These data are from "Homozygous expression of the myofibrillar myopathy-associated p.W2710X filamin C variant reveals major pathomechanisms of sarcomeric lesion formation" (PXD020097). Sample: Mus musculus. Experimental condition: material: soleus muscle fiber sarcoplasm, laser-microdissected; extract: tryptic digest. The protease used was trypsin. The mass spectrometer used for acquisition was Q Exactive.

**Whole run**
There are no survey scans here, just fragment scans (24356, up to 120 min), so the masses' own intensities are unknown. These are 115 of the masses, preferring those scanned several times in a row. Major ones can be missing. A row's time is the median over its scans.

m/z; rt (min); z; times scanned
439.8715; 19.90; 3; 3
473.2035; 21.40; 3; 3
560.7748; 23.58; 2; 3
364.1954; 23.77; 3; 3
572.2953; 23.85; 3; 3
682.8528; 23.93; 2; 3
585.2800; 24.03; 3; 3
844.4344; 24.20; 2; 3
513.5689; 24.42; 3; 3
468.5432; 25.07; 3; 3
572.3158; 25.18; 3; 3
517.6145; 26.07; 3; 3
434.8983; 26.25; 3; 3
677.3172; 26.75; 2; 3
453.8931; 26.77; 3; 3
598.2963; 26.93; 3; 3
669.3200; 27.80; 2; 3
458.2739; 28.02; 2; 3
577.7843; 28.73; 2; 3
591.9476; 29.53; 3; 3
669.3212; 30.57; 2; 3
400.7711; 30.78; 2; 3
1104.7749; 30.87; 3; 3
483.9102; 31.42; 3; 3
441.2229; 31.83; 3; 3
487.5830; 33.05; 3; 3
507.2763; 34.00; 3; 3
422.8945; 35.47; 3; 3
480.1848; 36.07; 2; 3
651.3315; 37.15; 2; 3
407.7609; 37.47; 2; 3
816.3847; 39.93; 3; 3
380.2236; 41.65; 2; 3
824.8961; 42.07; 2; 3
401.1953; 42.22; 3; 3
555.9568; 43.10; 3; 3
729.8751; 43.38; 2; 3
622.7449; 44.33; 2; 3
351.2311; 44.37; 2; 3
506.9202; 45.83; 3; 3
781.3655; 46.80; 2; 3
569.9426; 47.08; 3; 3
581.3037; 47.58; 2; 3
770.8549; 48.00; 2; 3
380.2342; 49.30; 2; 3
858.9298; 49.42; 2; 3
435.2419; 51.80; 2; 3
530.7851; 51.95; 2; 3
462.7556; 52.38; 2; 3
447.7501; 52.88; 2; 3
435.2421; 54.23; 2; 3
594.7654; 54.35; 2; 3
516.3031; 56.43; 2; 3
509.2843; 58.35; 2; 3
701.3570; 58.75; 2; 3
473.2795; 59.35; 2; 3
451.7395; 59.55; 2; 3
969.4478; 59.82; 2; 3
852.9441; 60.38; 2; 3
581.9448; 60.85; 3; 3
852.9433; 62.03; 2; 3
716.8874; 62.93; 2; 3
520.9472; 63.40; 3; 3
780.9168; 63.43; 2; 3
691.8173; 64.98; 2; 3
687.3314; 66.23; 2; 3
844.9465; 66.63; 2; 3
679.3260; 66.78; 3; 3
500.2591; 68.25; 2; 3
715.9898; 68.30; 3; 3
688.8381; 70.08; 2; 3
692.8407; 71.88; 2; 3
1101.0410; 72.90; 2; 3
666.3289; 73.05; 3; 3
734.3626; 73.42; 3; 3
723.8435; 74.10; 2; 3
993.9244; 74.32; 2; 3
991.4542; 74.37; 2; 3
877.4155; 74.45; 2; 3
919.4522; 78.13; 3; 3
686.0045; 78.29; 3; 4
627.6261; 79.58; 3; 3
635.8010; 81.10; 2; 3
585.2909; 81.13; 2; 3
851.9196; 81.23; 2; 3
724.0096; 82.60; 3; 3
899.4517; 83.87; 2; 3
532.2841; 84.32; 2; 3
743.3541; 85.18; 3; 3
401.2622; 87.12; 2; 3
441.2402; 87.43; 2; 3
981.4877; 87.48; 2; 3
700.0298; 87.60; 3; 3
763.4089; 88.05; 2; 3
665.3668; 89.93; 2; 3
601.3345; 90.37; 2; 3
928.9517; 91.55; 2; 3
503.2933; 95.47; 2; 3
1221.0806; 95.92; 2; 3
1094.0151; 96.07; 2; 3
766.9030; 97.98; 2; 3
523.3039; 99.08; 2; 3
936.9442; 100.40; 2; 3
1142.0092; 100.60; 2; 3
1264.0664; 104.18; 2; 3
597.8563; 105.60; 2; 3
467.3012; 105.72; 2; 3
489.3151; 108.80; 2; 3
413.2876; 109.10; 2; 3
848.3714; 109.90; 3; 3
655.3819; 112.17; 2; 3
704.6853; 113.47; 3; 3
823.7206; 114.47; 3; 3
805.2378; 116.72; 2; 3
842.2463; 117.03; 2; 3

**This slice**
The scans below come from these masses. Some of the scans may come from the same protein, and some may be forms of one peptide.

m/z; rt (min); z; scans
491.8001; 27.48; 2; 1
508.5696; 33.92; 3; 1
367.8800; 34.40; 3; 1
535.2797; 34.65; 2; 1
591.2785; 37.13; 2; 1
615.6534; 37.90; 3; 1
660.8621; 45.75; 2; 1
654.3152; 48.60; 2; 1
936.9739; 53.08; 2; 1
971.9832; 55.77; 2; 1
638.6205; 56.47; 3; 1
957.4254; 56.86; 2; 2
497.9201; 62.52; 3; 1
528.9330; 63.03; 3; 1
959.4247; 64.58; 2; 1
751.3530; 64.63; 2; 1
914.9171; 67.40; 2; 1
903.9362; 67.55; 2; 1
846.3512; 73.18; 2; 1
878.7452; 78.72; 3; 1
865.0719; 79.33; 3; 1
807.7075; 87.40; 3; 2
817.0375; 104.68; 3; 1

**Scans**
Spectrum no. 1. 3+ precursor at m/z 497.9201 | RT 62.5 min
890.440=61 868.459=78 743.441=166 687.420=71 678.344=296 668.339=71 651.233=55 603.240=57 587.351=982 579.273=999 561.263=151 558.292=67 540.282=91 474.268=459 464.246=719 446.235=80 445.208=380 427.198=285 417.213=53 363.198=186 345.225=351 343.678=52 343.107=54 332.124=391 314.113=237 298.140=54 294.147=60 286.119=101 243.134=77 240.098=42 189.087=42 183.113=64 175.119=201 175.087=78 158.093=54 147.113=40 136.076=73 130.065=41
Plausible peptides:
* W[Oxidation]ELLQQVDTSTR (uncertain, 50%)
* EW[Oxidation]LLQQVDTSTR (outside chance, 25%)
* none of these (outside chance, 25%)
Protein: Keratin, type II cytoskeletal 1 (KRT1, P04264, Homo sapiens) (or a close relative), a common contaminant, if the peptide is right
Assignments (first sequence): y(1)-NH3 158.093, a(1) 175.087, y(1) 175.119, TS internal 189.087, EL internal 243.134, b(2)-H2O 314.113, b(2) 332.124, y(3) 363.198, a(3) 417.213, b(3)-H2O 427.198, b(3) 445.208, y(4)-H2O 446.235, y(4) 464.246, b(4)-H2O 540.282, b(4) 558.292, y(5)-H2O 561.263, y(5) 579.273, b(5)-H2O 668.339, y(6) 678.344

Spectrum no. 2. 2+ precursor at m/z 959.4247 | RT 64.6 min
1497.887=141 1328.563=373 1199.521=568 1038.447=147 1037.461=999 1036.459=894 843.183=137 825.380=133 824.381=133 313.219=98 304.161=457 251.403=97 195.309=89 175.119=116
Plausible peptides:
* VTEM[Oxidation]LEYPDYELDER (probable, 90%)
Protein: Titin (Ttn, A2ASS6)
Assignments: y(1) 175.119, y(2) 304.161, y(6) 824.381, y(6) 13C 825.380, y(8) 1036.459, y(8) 13C 1037.461, y(9) 1199.521, y(10) 1328.563

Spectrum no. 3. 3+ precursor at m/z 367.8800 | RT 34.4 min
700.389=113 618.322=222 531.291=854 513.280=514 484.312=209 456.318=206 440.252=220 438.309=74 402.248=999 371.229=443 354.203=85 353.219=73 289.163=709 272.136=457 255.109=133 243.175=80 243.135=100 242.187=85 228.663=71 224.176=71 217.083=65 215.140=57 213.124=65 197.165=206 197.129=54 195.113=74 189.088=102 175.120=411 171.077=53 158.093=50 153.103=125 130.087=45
Plausible peptides:
* KIEISELNR (secure, 99%)
Protein: Keratin, type II cytoskeletal 1 (KRT1, P04264, Homo sapiens) (or a close relative), a common contaminant
Assignments: y(1)-NH3 158.093, y(1) 175.120, SE-CO internal 189.088, IE-CO internal 215.140, SE internal 217.083, b(2)-H2O 224.176, b(2) 242.187, IE internal 243.135, y(2)-NH3 272.136, y(2) 289.163, b(3)-H2O 353.219, b(3)-NH3 354.203, b(3) 371.229, y(3) 402.248, a(4) 456.318, b(4) 484.312, y(4)-H2O 513.280, y(4) 531.291, y(5) 618.322, b(6) 700.389

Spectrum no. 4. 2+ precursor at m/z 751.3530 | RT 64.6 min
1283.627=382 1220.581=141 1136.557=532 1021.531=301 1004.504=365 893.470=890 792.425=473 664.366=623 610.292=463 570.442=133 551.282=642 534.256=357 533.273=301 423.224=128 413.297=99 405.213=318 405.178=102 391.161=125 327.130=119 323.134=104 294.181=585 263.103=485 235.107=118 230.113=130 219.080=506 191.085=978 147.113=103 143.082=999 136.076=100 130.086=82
Plausible peptides:
* SMFDQTQIQEFK (secure, 99%)
Protein: Myosin regulatory light chain 11 (Myl11, P97457)
Assignments: y(1)-NH3 130.086, y(1) 147.113, a(2) 191.085, b(2) 219.080, QT internal 230.113, FD-CO internal 235.107, FD internal 263.103, y(2) 294.181, FDQ internal 391.161, QEF internal 405.178, y(3)-H2O 405.213, y(3) 423.224, y(4)-H2O 533.273, y(4)-NH3 534.256, y(4) 551.282, y(5) 664.366, y(6) 792.425, y(7) 893.470, y(8)-NH3 1004.504, y(8) 1021.531, y(9) 1136.557, y(10) 1283.627

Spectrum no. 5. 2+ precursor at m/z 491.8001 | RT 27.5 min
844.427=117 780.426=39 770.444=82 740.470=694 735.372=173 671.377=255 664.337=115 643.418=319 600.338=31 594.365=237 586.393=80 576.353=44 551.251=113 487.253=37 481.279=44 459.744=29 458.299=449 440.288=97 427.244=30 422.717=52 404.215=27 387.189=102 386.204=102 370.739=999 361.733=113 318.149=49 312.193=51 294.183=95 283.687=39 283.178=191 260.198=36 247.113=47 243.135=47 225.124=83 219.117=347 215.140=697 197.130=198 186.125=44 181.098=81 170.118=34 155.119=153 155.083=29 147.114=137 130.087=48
Plausible peptides:
* ELPGKPTIK (secure, 99%)
Protein: Myosin-binding protein C, fast-type (Mybpc2, Q5XKE0)
Assignments: y(1)-NH3 130.087, y(1) 147.114, PG internal 155.083, GK internal 186.125, a(2) 215.140, b(2)-H2O 225.124, b(2) 243.135, y(2) 260.198, PGK internal 283.178, a(3) 312.193, y(7)-H2O²⁺ 361.733, y(7)²⁺ 370.739, y(4)-H2O 440.288, y(4) 458.299, PGKPT internal 481.279, y(5) 586.393, PGKPTI internal 594.365, y(6) 643.418, y(7) 740.470
Further peaks fit a co-eluting peptide: M[Oxidation]VALM[Oxidation]QEK, charge 2, m/z 491.24; its peaks: b(2) 247.113, b(3) 318.149, y(3) 404.215, y(4) 551.251, y(5) 664.337, y(6) 735.372

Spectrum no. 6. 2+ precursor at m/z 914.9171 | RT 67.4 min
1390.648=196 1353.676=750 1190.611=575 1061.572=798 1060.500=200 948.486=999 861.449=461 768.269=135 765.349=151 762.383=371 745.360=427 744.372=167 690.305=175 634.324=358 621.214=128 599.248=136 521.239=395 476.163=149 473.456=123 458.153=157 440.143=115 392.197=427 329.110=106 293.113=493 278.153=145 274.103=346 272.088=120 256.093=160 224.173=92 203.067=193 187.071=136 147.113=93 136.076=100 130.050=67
Plausible peptides:
* SDSGEYELSVQIENMK (secure, 99%)
Protein: Myosin-binding protein C, fast-type (Mybpc2, Q5XKE0)
Assignments: immonium Y 136.076, y(1) 147.113, GE internal 187.071, b(2) 203.067, SGE-H2O internal 256.093, b(3)-H2O 272.088, SGE internal 274.103, y(2) 278.153, EY internal 293.113, b(4)-H2O 329.110, y(3) 392.197, b(5)-H2O 458.153, b(5) 476.163, y(4) 521.239, b(6)-H2O 621.214, y(5) 634.324, y(6)-H2O 744.372, y(6)-NH3 745.360, y(6) 762.383, b(7) 768.269, y(7) 861.449, y(8) 948.486, y(9) 1061.572, y(10) 1190.611, y(11) 1353.676

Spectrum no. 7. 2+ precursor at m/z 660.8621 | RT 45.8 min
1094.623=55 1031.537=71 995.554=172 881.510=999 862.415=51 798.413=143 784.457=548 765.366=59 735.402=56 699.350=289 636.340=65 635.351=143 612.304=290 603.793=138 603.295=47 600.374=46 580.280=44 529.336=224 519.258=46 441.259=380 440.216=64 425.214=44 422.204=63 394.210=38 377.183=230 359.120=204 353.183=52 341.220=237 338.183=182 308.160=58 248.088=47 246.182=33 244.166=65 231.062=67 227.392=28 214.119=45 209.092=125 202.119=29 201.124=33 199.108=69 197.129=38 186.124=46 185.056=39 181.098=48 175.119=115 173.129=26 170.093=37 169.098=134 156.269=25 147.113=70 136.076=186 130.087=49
Plausible peptides:
* EPVNPPSAPSVVK (secure, 99%)
Protein: Titin (Ttn, A2ASS6)
Assignments: y(1)-NH3 130.087, y(1) 147.113, AP internal 169.098, VN-CO internal 186.124, PV internal 197.129, a(2) 199.108, b(2)-H2O 209.092, VN internal 214.119, y(2) 246.182, b(3)-H2O 308.160, PPSA internal 353.183, b(4)-H2O 422.204, b(4) 440.216, y(9)²⁺ 441.259, b(5)-H2O 519.258, y(5) 529.336, y(6) 600.374, y(8) 784.457, y(9) 881.510, y(10) 995.554, y(11) 1094.623

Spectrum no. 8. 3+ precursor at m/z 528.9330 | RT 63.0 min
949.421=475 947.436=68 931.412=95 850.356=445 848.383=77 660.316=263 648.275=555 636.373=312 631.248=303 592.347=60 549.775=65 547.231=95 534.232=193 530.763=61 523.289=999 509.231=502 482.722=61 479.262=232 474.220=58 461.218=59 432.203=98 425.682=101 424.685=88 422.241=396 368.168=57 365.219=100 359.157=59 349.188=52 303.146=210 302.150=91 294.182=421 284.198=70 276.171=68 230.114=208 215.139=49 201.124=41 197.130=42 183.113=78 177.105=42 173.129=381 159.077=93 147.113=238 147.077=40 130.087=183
Plausible peptides:
* LKGADPEDVITGAFK, carrying an aluminium ion in place of three protons (+23.958 Da) at an undetermined site (probable, 90%)
Protein: Myosin regulatory light chain 11 (Myl11, P97457)
Assignments: y(1)-NH3 130.087, y(1) 147.113, TG internal 159.077, y(3)²⁺ 183.113, IT-H2O internal 197.130, IT internal 215.139, TGA internal 230.114, y(2)-H2O 276.171, y(2) 294.182, y(3) 365.219, b(7)²⁺ 368.168, y(4) 422.241, b(8)²⁺ 425.682, b(5) 509.231, y(5) 523.289, y(6) 636.373, b(8) 850.356, b(9)-H2O 931.412, b(9) 949.421

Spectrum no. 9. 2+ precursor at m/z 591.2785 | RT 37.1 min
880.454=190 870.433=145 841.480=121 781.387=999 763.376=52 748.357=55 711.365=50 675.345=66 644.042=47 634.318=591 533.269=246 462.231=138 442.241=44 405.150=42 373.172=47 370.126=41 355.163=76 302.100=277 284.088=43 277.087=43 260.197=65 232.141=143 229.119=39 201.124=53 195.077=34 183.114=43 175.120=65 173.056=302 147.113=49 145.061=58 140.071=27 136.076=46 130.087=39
Plausible peptides:
* GDEVFTATEGR (probable, 90%)
Protein: Myosin-binding protein C, fast-type (Mybpc2, Q5XKE0)
Assignments: a(2) 145.061, b(2) 173.056, y(1) 175.120, EV-CO internal 201.124, EV internal 229.119, y(2) 232.141, b(3)-H2O 284.088, b(3) 302.100, y(4) 462.231, y(5) 533.269, y(6) 634.318, y(7)-H2O 763.376, y(7) 781.387, y(8) 880.454

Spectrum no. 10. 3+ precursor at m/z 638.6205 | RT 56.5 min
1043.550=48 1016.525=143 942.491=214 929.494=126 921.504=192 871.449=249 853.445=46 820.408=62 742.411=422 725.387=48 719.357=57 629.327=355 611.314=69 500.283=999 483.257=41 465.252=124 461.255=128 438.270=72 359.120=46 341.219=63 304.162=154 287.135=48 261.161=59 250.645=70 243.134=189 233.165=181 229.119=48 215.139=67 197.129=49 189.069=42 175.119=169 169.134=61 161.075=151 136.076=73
Plausible peptides:
* GMSDYSETTAEIEPVER (secure, 99%)
Protein: Titin (Ttn, A2ASS6)
Assignments: immonium Y 136.076, a(2) 161.075, PV-CO internal 169.134, y(1) 175.119, b(2) 189.069, PV internal 197.129, EI-CO internal 215.139, VE internal 229.119, EI internal 243.134, y(4)²⁺ 250.645, y(2)-NH3 287.135, y(2) 304.162, y(4)-NH3 483.257, y(4) 500.283, y(5)-H2O 611.314, y(5) 629.327, y(6)-NH3 725.387, y(6) 742.411, y(7)-H2O 853.445, y(7) 871.449, y(8) 942.491

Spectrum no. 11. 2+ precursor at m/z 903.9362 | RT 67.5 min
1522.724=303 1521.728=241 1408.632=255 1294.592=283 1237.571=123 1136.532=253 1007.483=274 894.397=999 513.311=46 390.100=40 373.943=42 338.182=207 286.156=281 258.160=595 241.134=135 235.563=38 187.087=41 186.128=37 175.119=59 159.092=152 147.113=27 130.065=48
Plausible peptides:
* WVLNGTELPNSEEYR (secure, 99%)
Protein: Titin (Ttn, A2ASS6)
Assignments: immonium W 159.092, y(1) 175.119, a(2) 258.160, b(2) 286.156, y(2) 338.182, y(7) 894.397, y(8) 1007.483, y(9) 1136.532, y(10) 1237.571, y(11) 1294.592, y(12) 1408.632, y(13) 1521.728, y(13) 13C 1522.724

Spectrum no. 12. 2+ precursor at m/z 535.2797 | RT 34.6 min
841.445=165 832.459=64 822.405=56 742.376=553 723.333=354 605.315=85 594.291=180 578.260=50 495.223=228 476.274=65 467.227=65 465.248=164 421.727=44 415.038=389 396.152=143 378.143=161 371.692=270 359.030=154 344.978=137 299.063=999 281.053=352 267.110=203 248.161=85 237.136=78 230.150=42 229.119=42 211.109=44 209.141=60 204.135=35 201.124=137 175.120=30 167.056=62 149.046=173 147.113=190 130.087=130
Plausible peptides:
* [Formyl]-SIVHEEVTK (probable, 85%)
* none of these (outside chance, 15%)
Protein: Titin (Ttn, A2ASS6)
Assignments: y(1)-NH3 130.087, y(1) 147.113, a(2) 201.124, VH-CO internal 209.141, b(2)-H2O 211.109, b(2) 229.119, y(2)-H2O 230.150, VH internal 237.136, y(2) 248.161, HE internal 267.110, y(6)²⁺ 371.692, HEE-H2O internal 378.143, HEE internal 396.152, b(4) 465.248, y(4) 476.274, VHEE internal 495.223, b(5) 594.291, y(5) 605.315, b(6) 723.333, y(6) 742.376, b(7) 822.405, y(7) 841.445

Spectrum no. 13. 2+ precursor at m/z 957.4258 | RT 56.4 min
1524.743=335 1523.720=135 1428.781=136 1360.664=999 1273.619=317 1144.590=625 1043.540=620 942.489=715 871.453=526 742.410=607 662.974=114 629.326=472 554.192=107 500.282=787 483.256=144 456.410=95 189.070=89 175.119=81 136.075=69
Same neutral mass as scan 10, at another charge and at about the same time. Shared peaks include that scan's b(2), y(1), y(4), y(5), y(6), y(7) and y(8).
Plausible peptides:
* GMSDYSETTAEIEPVER (secure, 99%)
Protein: Titin (Ttn, A2ASS6)
Assignments: immonium Y 136.075, y(1) 175.119, b(2) 189.070, y(4)-NH3 483.256, y(4) 500.282, b(5) 554.192, y(5) 629.326, y(6) 742.410, y(7) 871.453, y(8) 942.489, y(9) 1043.540, y(10) 1144.590, y(11) 1273.619, y(12) 1360.664, y(13) 1523.720

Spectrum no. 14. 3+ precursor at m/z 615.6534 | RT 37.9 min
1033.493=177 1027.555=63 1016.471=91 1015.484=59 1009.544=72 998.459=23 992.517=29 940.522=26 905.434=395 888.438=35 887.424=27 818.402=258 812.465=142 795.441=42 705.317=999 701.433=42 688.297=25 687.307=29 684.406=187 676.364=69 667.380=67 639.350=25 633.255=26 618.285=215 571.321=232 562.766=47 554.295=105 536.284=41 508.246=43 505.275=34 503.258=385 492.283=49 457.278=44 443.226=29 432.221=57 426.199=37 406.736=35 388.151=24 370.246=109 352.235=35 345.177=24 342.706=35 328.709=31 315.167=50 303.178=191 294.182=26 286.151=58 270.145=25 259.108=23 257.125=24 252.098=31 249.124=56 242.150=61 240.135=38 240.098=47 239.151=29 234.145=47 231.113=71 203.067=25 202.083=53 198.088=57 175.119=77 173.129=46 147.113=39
Plausible peptides:
* KQISNLQQSISDAEQR (secure, 99%)
Protein: Keratin, type II cytoskeletal 1 (KRT1, P04264, Homo sapiens) (or a close relative), a common contaminant
Assignments: y(1) 175.119, SN internal 202.083, SD internal 203.067, b(2)-H2O 239.151, b(2)-NH3 240.135, QI internal 242.150, QQ internal 257.125, y(2)-NH3 286.151, y(2) 303.178, ISN internal 315.167, b(6)²⁺ 342.706, b(3)-H2O 352.235, b(3) 370.246, b(7)²⁺ 406.736, y(3) 432.221, QISN internal 443.226, b(4) 457.278, y(4) 503.258, b(9)-H2O²⁺ 505.275, y(9)-H2O²⁺ 508.246, b(5)-NH3 554.295, b(5) 571.321, y(5) 618.285, b(6)-NH3 667.380, b(6) 684.406, y(6)-H2O 687.307, y(6)-NH3 688.297, y(6) 705.317, b(7)-NH3 795.441, b(7) 812.465, y(7) 818.402, y(8)-H2O 887.424, y(8) 905.434, b(8) 940.522, b(9)-H2O 1009.544, y(9)-H2O 1015.484, y(9)-NH3 1016.471, b(9) 1027.555, y(9) 1033.493

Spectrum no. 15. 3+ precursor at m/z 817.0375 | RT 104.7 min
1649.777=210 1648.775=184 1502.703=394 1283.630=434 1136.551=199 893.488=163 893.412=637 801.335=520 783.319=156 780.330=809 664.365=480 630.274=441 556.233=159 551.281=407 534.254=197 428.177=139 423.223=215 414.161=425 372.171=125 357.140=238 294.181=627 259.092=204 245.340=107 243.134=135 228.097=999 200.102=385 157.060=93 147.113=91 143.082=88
Against scan 4, this peptide measures about 947.40 Da heavier. Shared peaks include scan 4's y(1), y(2), y(3), y(4), y(5), y(9) and y(10).
Plausible peptides:
* [Formyl]-AGAEGSSNVFSMFDQTQIQEFK (probable, 90%)
Protein: Myosin regulatory light chain 11 (Myl11, P97457)
Assignments: y(1) 147.113, b(2) 157.060, a(3) 200.102, b(3) 228.097, y(2) 294.181, b(4) 357.140, b(5) 414.161, y(3) 423.223, y(4)-NH3 534.254, y(4) 551.281, y(5) 664.365, b(9)-H2O 783.319, b(9) 801.335, y(9) 1136.551, y(10) 1283.630, y(13) 1648.775, y(13) 13C 1649.777

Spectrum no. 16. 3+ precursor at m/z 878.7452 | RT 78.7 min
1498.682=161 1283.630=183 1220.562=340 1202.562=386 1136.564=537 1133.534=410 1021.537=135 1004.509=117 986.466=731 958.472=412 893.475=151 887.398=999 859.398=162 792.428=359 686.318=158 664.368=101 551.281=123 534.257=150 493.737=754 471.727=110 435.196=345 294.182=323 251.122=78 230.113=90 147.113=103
Plausible peptides:
* [Carbamidomethyl]-RAGAEGSSNVFSMFDQTQIQEFK (uncertain, 45%)
* RAGAE[Carbamidomethyl]GSSNVFSMFDQTQIQEFK (outside chance, 10%)
* none of these (uncertain, 45%)
Protein: Myosin regulatory light chain 11 (Myl11, P97457), if the peptide is right
Assignments (first sequence): y(1) 147.113, QT internal 230.113, y(2) 294.182, b(9)-H2O²⁺ 435.196, b(10)²⁺ 493.737, y(4)-NH3 534.257, y(4) 551.281, y(5) 664.368, b(7) 686.318, y(6) 792.428, a(9) 859.398, b(9) 887.398, y(7) 893.475, a(10) 958.472, b(10) 986.466, y(8)-NH3 1004.509, y(8) 1021.537, b(11) 1133.534, y(9) 1136.564, b(12)-H2O 1202.562, b(12) 1220.562, y(10) 1283.630, b(14) 1498.682

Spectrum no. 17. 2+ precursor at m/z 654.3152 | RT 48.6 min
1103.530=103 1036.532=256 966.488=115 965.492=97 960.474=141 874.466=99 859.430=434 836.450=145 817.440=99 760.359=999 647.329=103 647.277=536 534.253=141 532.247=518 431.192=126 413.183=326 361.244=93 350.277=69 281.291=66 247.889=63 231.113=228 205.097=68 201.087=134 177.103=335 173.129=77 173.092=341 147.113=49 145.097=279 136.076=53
Plausible peptides:
* EAFTVIDQNRD (secure, 99%)
Protein: Myosin regulatory light chain 11 (Myl11, P97457)
Assignments: a(2) 173.092, b(2) 201.087, b(4)-H2O 431.192, y(4) 532.247, y(5) 647.277, y(6) 760.359, y(7) 859.430, y(8) 960.474

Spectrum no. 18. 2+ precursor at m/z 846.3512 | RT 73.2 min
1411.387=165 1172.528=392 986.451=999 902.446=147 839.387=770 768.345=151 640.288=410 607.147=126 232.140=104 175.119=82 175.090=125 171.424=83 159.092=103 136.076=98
Plausible peptides:
* AMDSDWFAQNYMGR (secure, 99%)
Protein: Trifunctional enzyme subunit beta, mitochondrial (Hadhb, Q99JY0)
Assignments: immonium Y 136.076, immonium W 159.092, a(2) 175.090, y(1) 175.119, y(2) 232.140, y(5) 640.288, y(6) 768.345, y(7) 839.387, y(8) 986.451, y(9) 1172.528

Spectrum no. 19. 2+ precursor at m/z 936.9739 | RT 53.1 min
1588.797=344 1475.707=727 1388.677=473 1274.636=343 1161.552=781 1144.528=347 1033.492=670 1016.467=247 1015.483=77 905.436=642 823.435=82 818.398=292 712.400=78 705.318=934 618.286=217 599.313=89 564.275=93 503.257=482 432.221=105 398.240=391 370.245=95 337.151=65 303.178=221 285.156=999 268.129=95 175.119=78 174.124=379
Plausible peptides:
* K[Formyl]QISNLQQSISDAEQR (uncertain, 45%)
* [Formyl]-KQISNLQQSISDAEQR (uncertain, 45%)
Protein: Keratin, type II cytoskeletal 1 (KRT1, P04264, Homo sapiens) (or a close relative), a common contaminant
Assignments (first sequence): y(1) 175.119, b(2)-NH3 268.129, b(2) 285.156, y(2) 303.178, a(3) 370.245, b(3) 398.240, y(3) 432.221, y(4) 503.257, b(5) 599.313, y(5) 618.286, y(6) 705.318, b(6) 712.400, y(7) 818.398, b(7)-NH3 823.435, y(8) 905.436, y(9)-H2O 1015.483, y(9)-NH3 1016.467, y(9) 1033.492, y(10)-NH3 1144.528, y(10) 1161.552, y(11) 1274.636, y(12) 1388.677, y(13) 1475.707, y(14) 1588.797

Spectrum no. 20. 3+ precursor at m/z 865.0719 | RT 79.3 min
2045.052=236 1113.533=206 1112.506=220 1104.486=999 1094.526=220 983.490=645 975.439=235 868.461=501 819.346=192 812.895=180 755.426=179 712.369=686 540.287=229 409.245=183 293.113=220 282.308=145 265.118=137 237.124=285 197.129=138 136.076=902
Plausible peptides:
* [Gln->pyro-Glu]-QLENSEKYEITYEDGVATMYVK (probable, 90%)
Protein: Titin (Ttn, A2ASS6)
Assignments: immonium Y 136.076, a(2) 197.129, TY-CO internal 237.124, TY internal 265.118, YE internal 293.113, y(3) 409.245, y(4) 540.287, y(6) 712.369, y(8) 868.461, b(8) 975.439, y(9) 983.490, y(10)-H2O 1094.526, b(9) 1104.486

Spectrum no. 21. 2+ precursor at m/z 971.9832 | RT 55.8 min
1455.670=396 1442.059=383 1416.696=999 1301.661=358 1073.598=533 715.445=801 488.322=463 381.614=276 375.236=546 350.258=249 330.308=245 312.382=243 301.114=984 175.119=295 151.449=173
Plausible peptides:
* GQDLIDNN[Deamidated]GHYQVIVTR (favoured, 75%)
* GQDLIDN[Deamidated]NGHYQVIVTR (outside chance, 10%)
Protein: Titin (Ttn, A2ASS6)
Assignments (first sequence): y(1) 175.119, b(3) 301.114, y(3) 375.236, y(4) 488.322, y(6) 715.445, y(11) 1301.661, y(12) 1416.696, b(13) 1455.670

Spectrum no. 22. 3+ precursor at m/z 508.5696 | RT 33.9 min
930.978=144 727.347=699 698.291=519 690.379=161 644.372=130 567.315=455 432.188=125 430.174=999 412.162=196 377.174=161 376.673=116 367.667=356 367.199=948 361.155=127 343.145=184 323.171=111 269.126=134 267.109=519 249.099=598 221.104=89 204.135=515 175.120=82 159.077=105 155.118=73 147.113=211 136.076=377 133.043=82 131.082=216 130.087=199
Plausible peptides:
* EHYPNGVC[Carbamidomethyl]TVYGK (secure, 99%)
Protein: F-actin-capping protein subunit alpha-2 (Capza2, P47754)
Assignments: y(1)-NH3 130.087, immonium C(cam) 133.043, immonium Y 136.076, y(1) 147.113, y(2) 204.135, b(2)-H2O 249.099, b(2) 267.109, PNG internal 269.126, VC[Carbamidomethyl]T-H2O internal 343.145, VC[Carbamidomethyl]T internal 361.155, y(3) 367.199, b(3)-H2O 412.162, b(3) 430.174, YPNG internal 432.188, y(5) 567.315, b(6) 698.291, y(6) 727.347

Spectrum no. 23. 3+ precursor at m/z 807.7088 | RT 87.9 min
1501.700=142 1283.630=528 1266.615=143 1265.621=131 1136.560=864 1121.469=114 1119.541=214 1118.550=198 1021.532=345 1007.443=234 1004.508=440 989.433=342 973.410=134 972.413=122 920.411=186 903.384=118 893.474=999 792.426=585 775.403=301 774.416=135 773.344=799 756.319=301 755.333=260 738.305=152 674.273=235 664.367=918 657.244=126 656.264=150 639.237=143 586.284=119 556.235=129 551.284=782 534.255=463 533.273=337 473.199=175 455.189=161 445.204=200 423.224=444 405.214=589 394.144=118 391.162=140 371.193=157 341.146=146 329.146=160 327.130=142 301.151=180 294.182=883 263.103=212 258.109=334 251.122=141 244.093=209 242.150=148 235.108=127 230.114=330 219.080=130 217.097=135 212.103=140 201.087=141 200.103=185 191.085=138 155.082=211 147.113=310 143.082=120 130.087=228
Compared with scan 15, the neutral mass is about 27.99 Da lighter. The peaks in common include scan 15's y(1), y(2), y(3), y(4), y(5), y(9) and y(10). Shifted by that mass: scan 15's b(4) to 329.146, b(9) to 773.344.
Plausible peptides:
* AGAEGSSNVFSMFDQTQIQEFK (secure, 99%)
Protein: Myosin regulatory light chain 11 (Myl11, P97457)
Assignments: y(1)-NH3 130.087, y(1) 147.113, SM-CO internal 191.085, b(3) 200.103, AE internal 201.087, QT-H2O internal 212.103, FS-H2O internal 217.097, SM internal 219.080, QT internal 230.114, FS internal 235.108, QI internal 242.150, DQ internal 244.093, QE internal 258.109, FD internal 263.103, y(2) 294.182, a(4) 301.151, b(4) 329.146, IQE internal 371.193, FDQ internal 391.162, MFD internal 394.144, y(3)-H2O 405.214, y(3) 423.224, a(6) 445.204, b(6)-H2O 455.189, b(6) 473.199, y(4)-H2O 533.273, y(4)-NH3 534.255, y(4) 551.284, b(8)-H2O 656.264, b(8)-NH3 657.244, y(5) 664.367, b(8) 674.273, b(9)-H2O 755.333, b(9)-NH3 756.319, b(9) 773.344, y(6)-H2O 774.416, y(6)-NH3 775.403, y(6) 792.426, y(7) 893.474, b(10)-NH3 903.384, b(10) 920.411, b(11)-H2O 989.433, y(8)-NH3 1004.508, b(11) 1007.443, y(8) 1021.532, y(9)-H2O 1118.550, y(9)-NH3 1119.541, y(9) 1136.560, y(10)-H2O 1265.621, y(10)-H2O 13C 1266.615, y(10) 1283.630, y(12) 1501.700

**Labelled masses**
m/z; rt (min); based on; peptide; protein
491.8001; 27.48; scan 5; ELPGKPTIK; Mybpc2
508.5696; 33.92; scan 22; EHYPNGVC[Carbamidomethyl]TVYGK; Capza2
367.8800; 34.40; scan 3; KIEISELNR; KRT1 of Homo sapiens (or a close relative), a contaminant
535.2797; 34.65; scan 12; [Formyl]-SIVHEEVTK; Ttn
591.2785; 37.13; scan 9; GDEVFTATEGR; Mybpc2
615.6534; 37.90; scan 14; KQISNLQQSISDAEQR; KRT1 of Homo sapiens (or a close relative), a contaminant
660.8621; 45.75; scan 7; EPVNPPSAPSVVK; Ttn
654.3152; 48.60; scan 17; EAFTVIDQNRD; Myl11
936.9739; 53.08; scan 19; K[Formyl]QISNLQQSISDAEQR (site uncertain); KRT1 of Homo sapiens (or a close relative), a contaminant
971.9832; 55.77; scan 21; GQDLIDNN[Deamidated]GHYQVIVTR (site uncertain); Ttn
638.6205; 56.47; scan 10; GMSDYSETTAEIEPVER; Ttn
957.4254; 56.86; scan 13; GMSDYSETTAEIEPVER; Ttn
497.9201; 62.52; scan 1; W[Oxidation]ELLQQVDTSTR (uncertain); KRT1 of Homo sapiens (or a close relative), a contaminant, if the peptide is right
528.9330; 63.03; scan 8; LKGADPEDVITGAFK with an aluminium ion in place of three protons (+23.958 Da) (unlocalised); Myl11
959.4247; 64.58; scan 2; VTEM[Oxidation]LEYPDYELDER; Ttn
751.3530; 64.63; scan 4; SMFDQTQIQEFK; Myl11
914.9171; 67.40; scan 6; SDSGEYELSVQIENMK; Mybpc2
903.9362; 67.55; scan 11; WVLNGTELPNSEEYR; Ttn
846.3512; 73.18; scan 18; AMDSDWFAQNYMGR; Hadhb
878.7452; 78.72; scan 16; [Carbamidomethyl]-RAGAEGSSNVFSMFDQTQIQEFK (only a guess); Myl11, if the peptide is right
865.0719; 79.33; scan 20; [Gln->pyro-Glu]-QLENSEKYEITYEDGVATMYVK; Ttn
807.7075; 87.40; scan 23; AGAEGSSNVFSMFDQTQIQEFK; Myl11
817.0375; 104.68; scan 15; [Formyl]-AGAEGSSNVFSMFDQTQIQEFK; Myl11

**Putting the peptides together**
- Scans 2, 7, 10, 11, 12, 13, 20 and 21: 7 peptides of Titin (Ttn, A2ASS6). These scans cover residues 30038-30050, 31213-31229, 31916-31930, 32853-32869, 33397-33418, 34808-34816 and 34859-34873 of its 35213 residues.
- Scans 3, 14 and 19: 2 peptides of Keratin, type II cytoskeletal 1 (KRT1, P04264, Homo sapiens), a common contaminant. These scans cover residues 395-403 and 417-432 of its 644 residues. Scan 1 may belong here too.
- Scans 4, 8, 15, 17 and 23: 4 peptides of Myosin regulatory light chain 11 (Myl11, P97457). These scans cover residues 10-42 and 91-105 of its 169 residues. Scan 16 may belong here too.
- Scans 5, 6 and 9: 3 peptides of Myosin-binding protein C, fast-type (Mybpc2, Q5XKE0). These scans cover residues 75-83, 576-586 and 900-915 of its 1136 residues.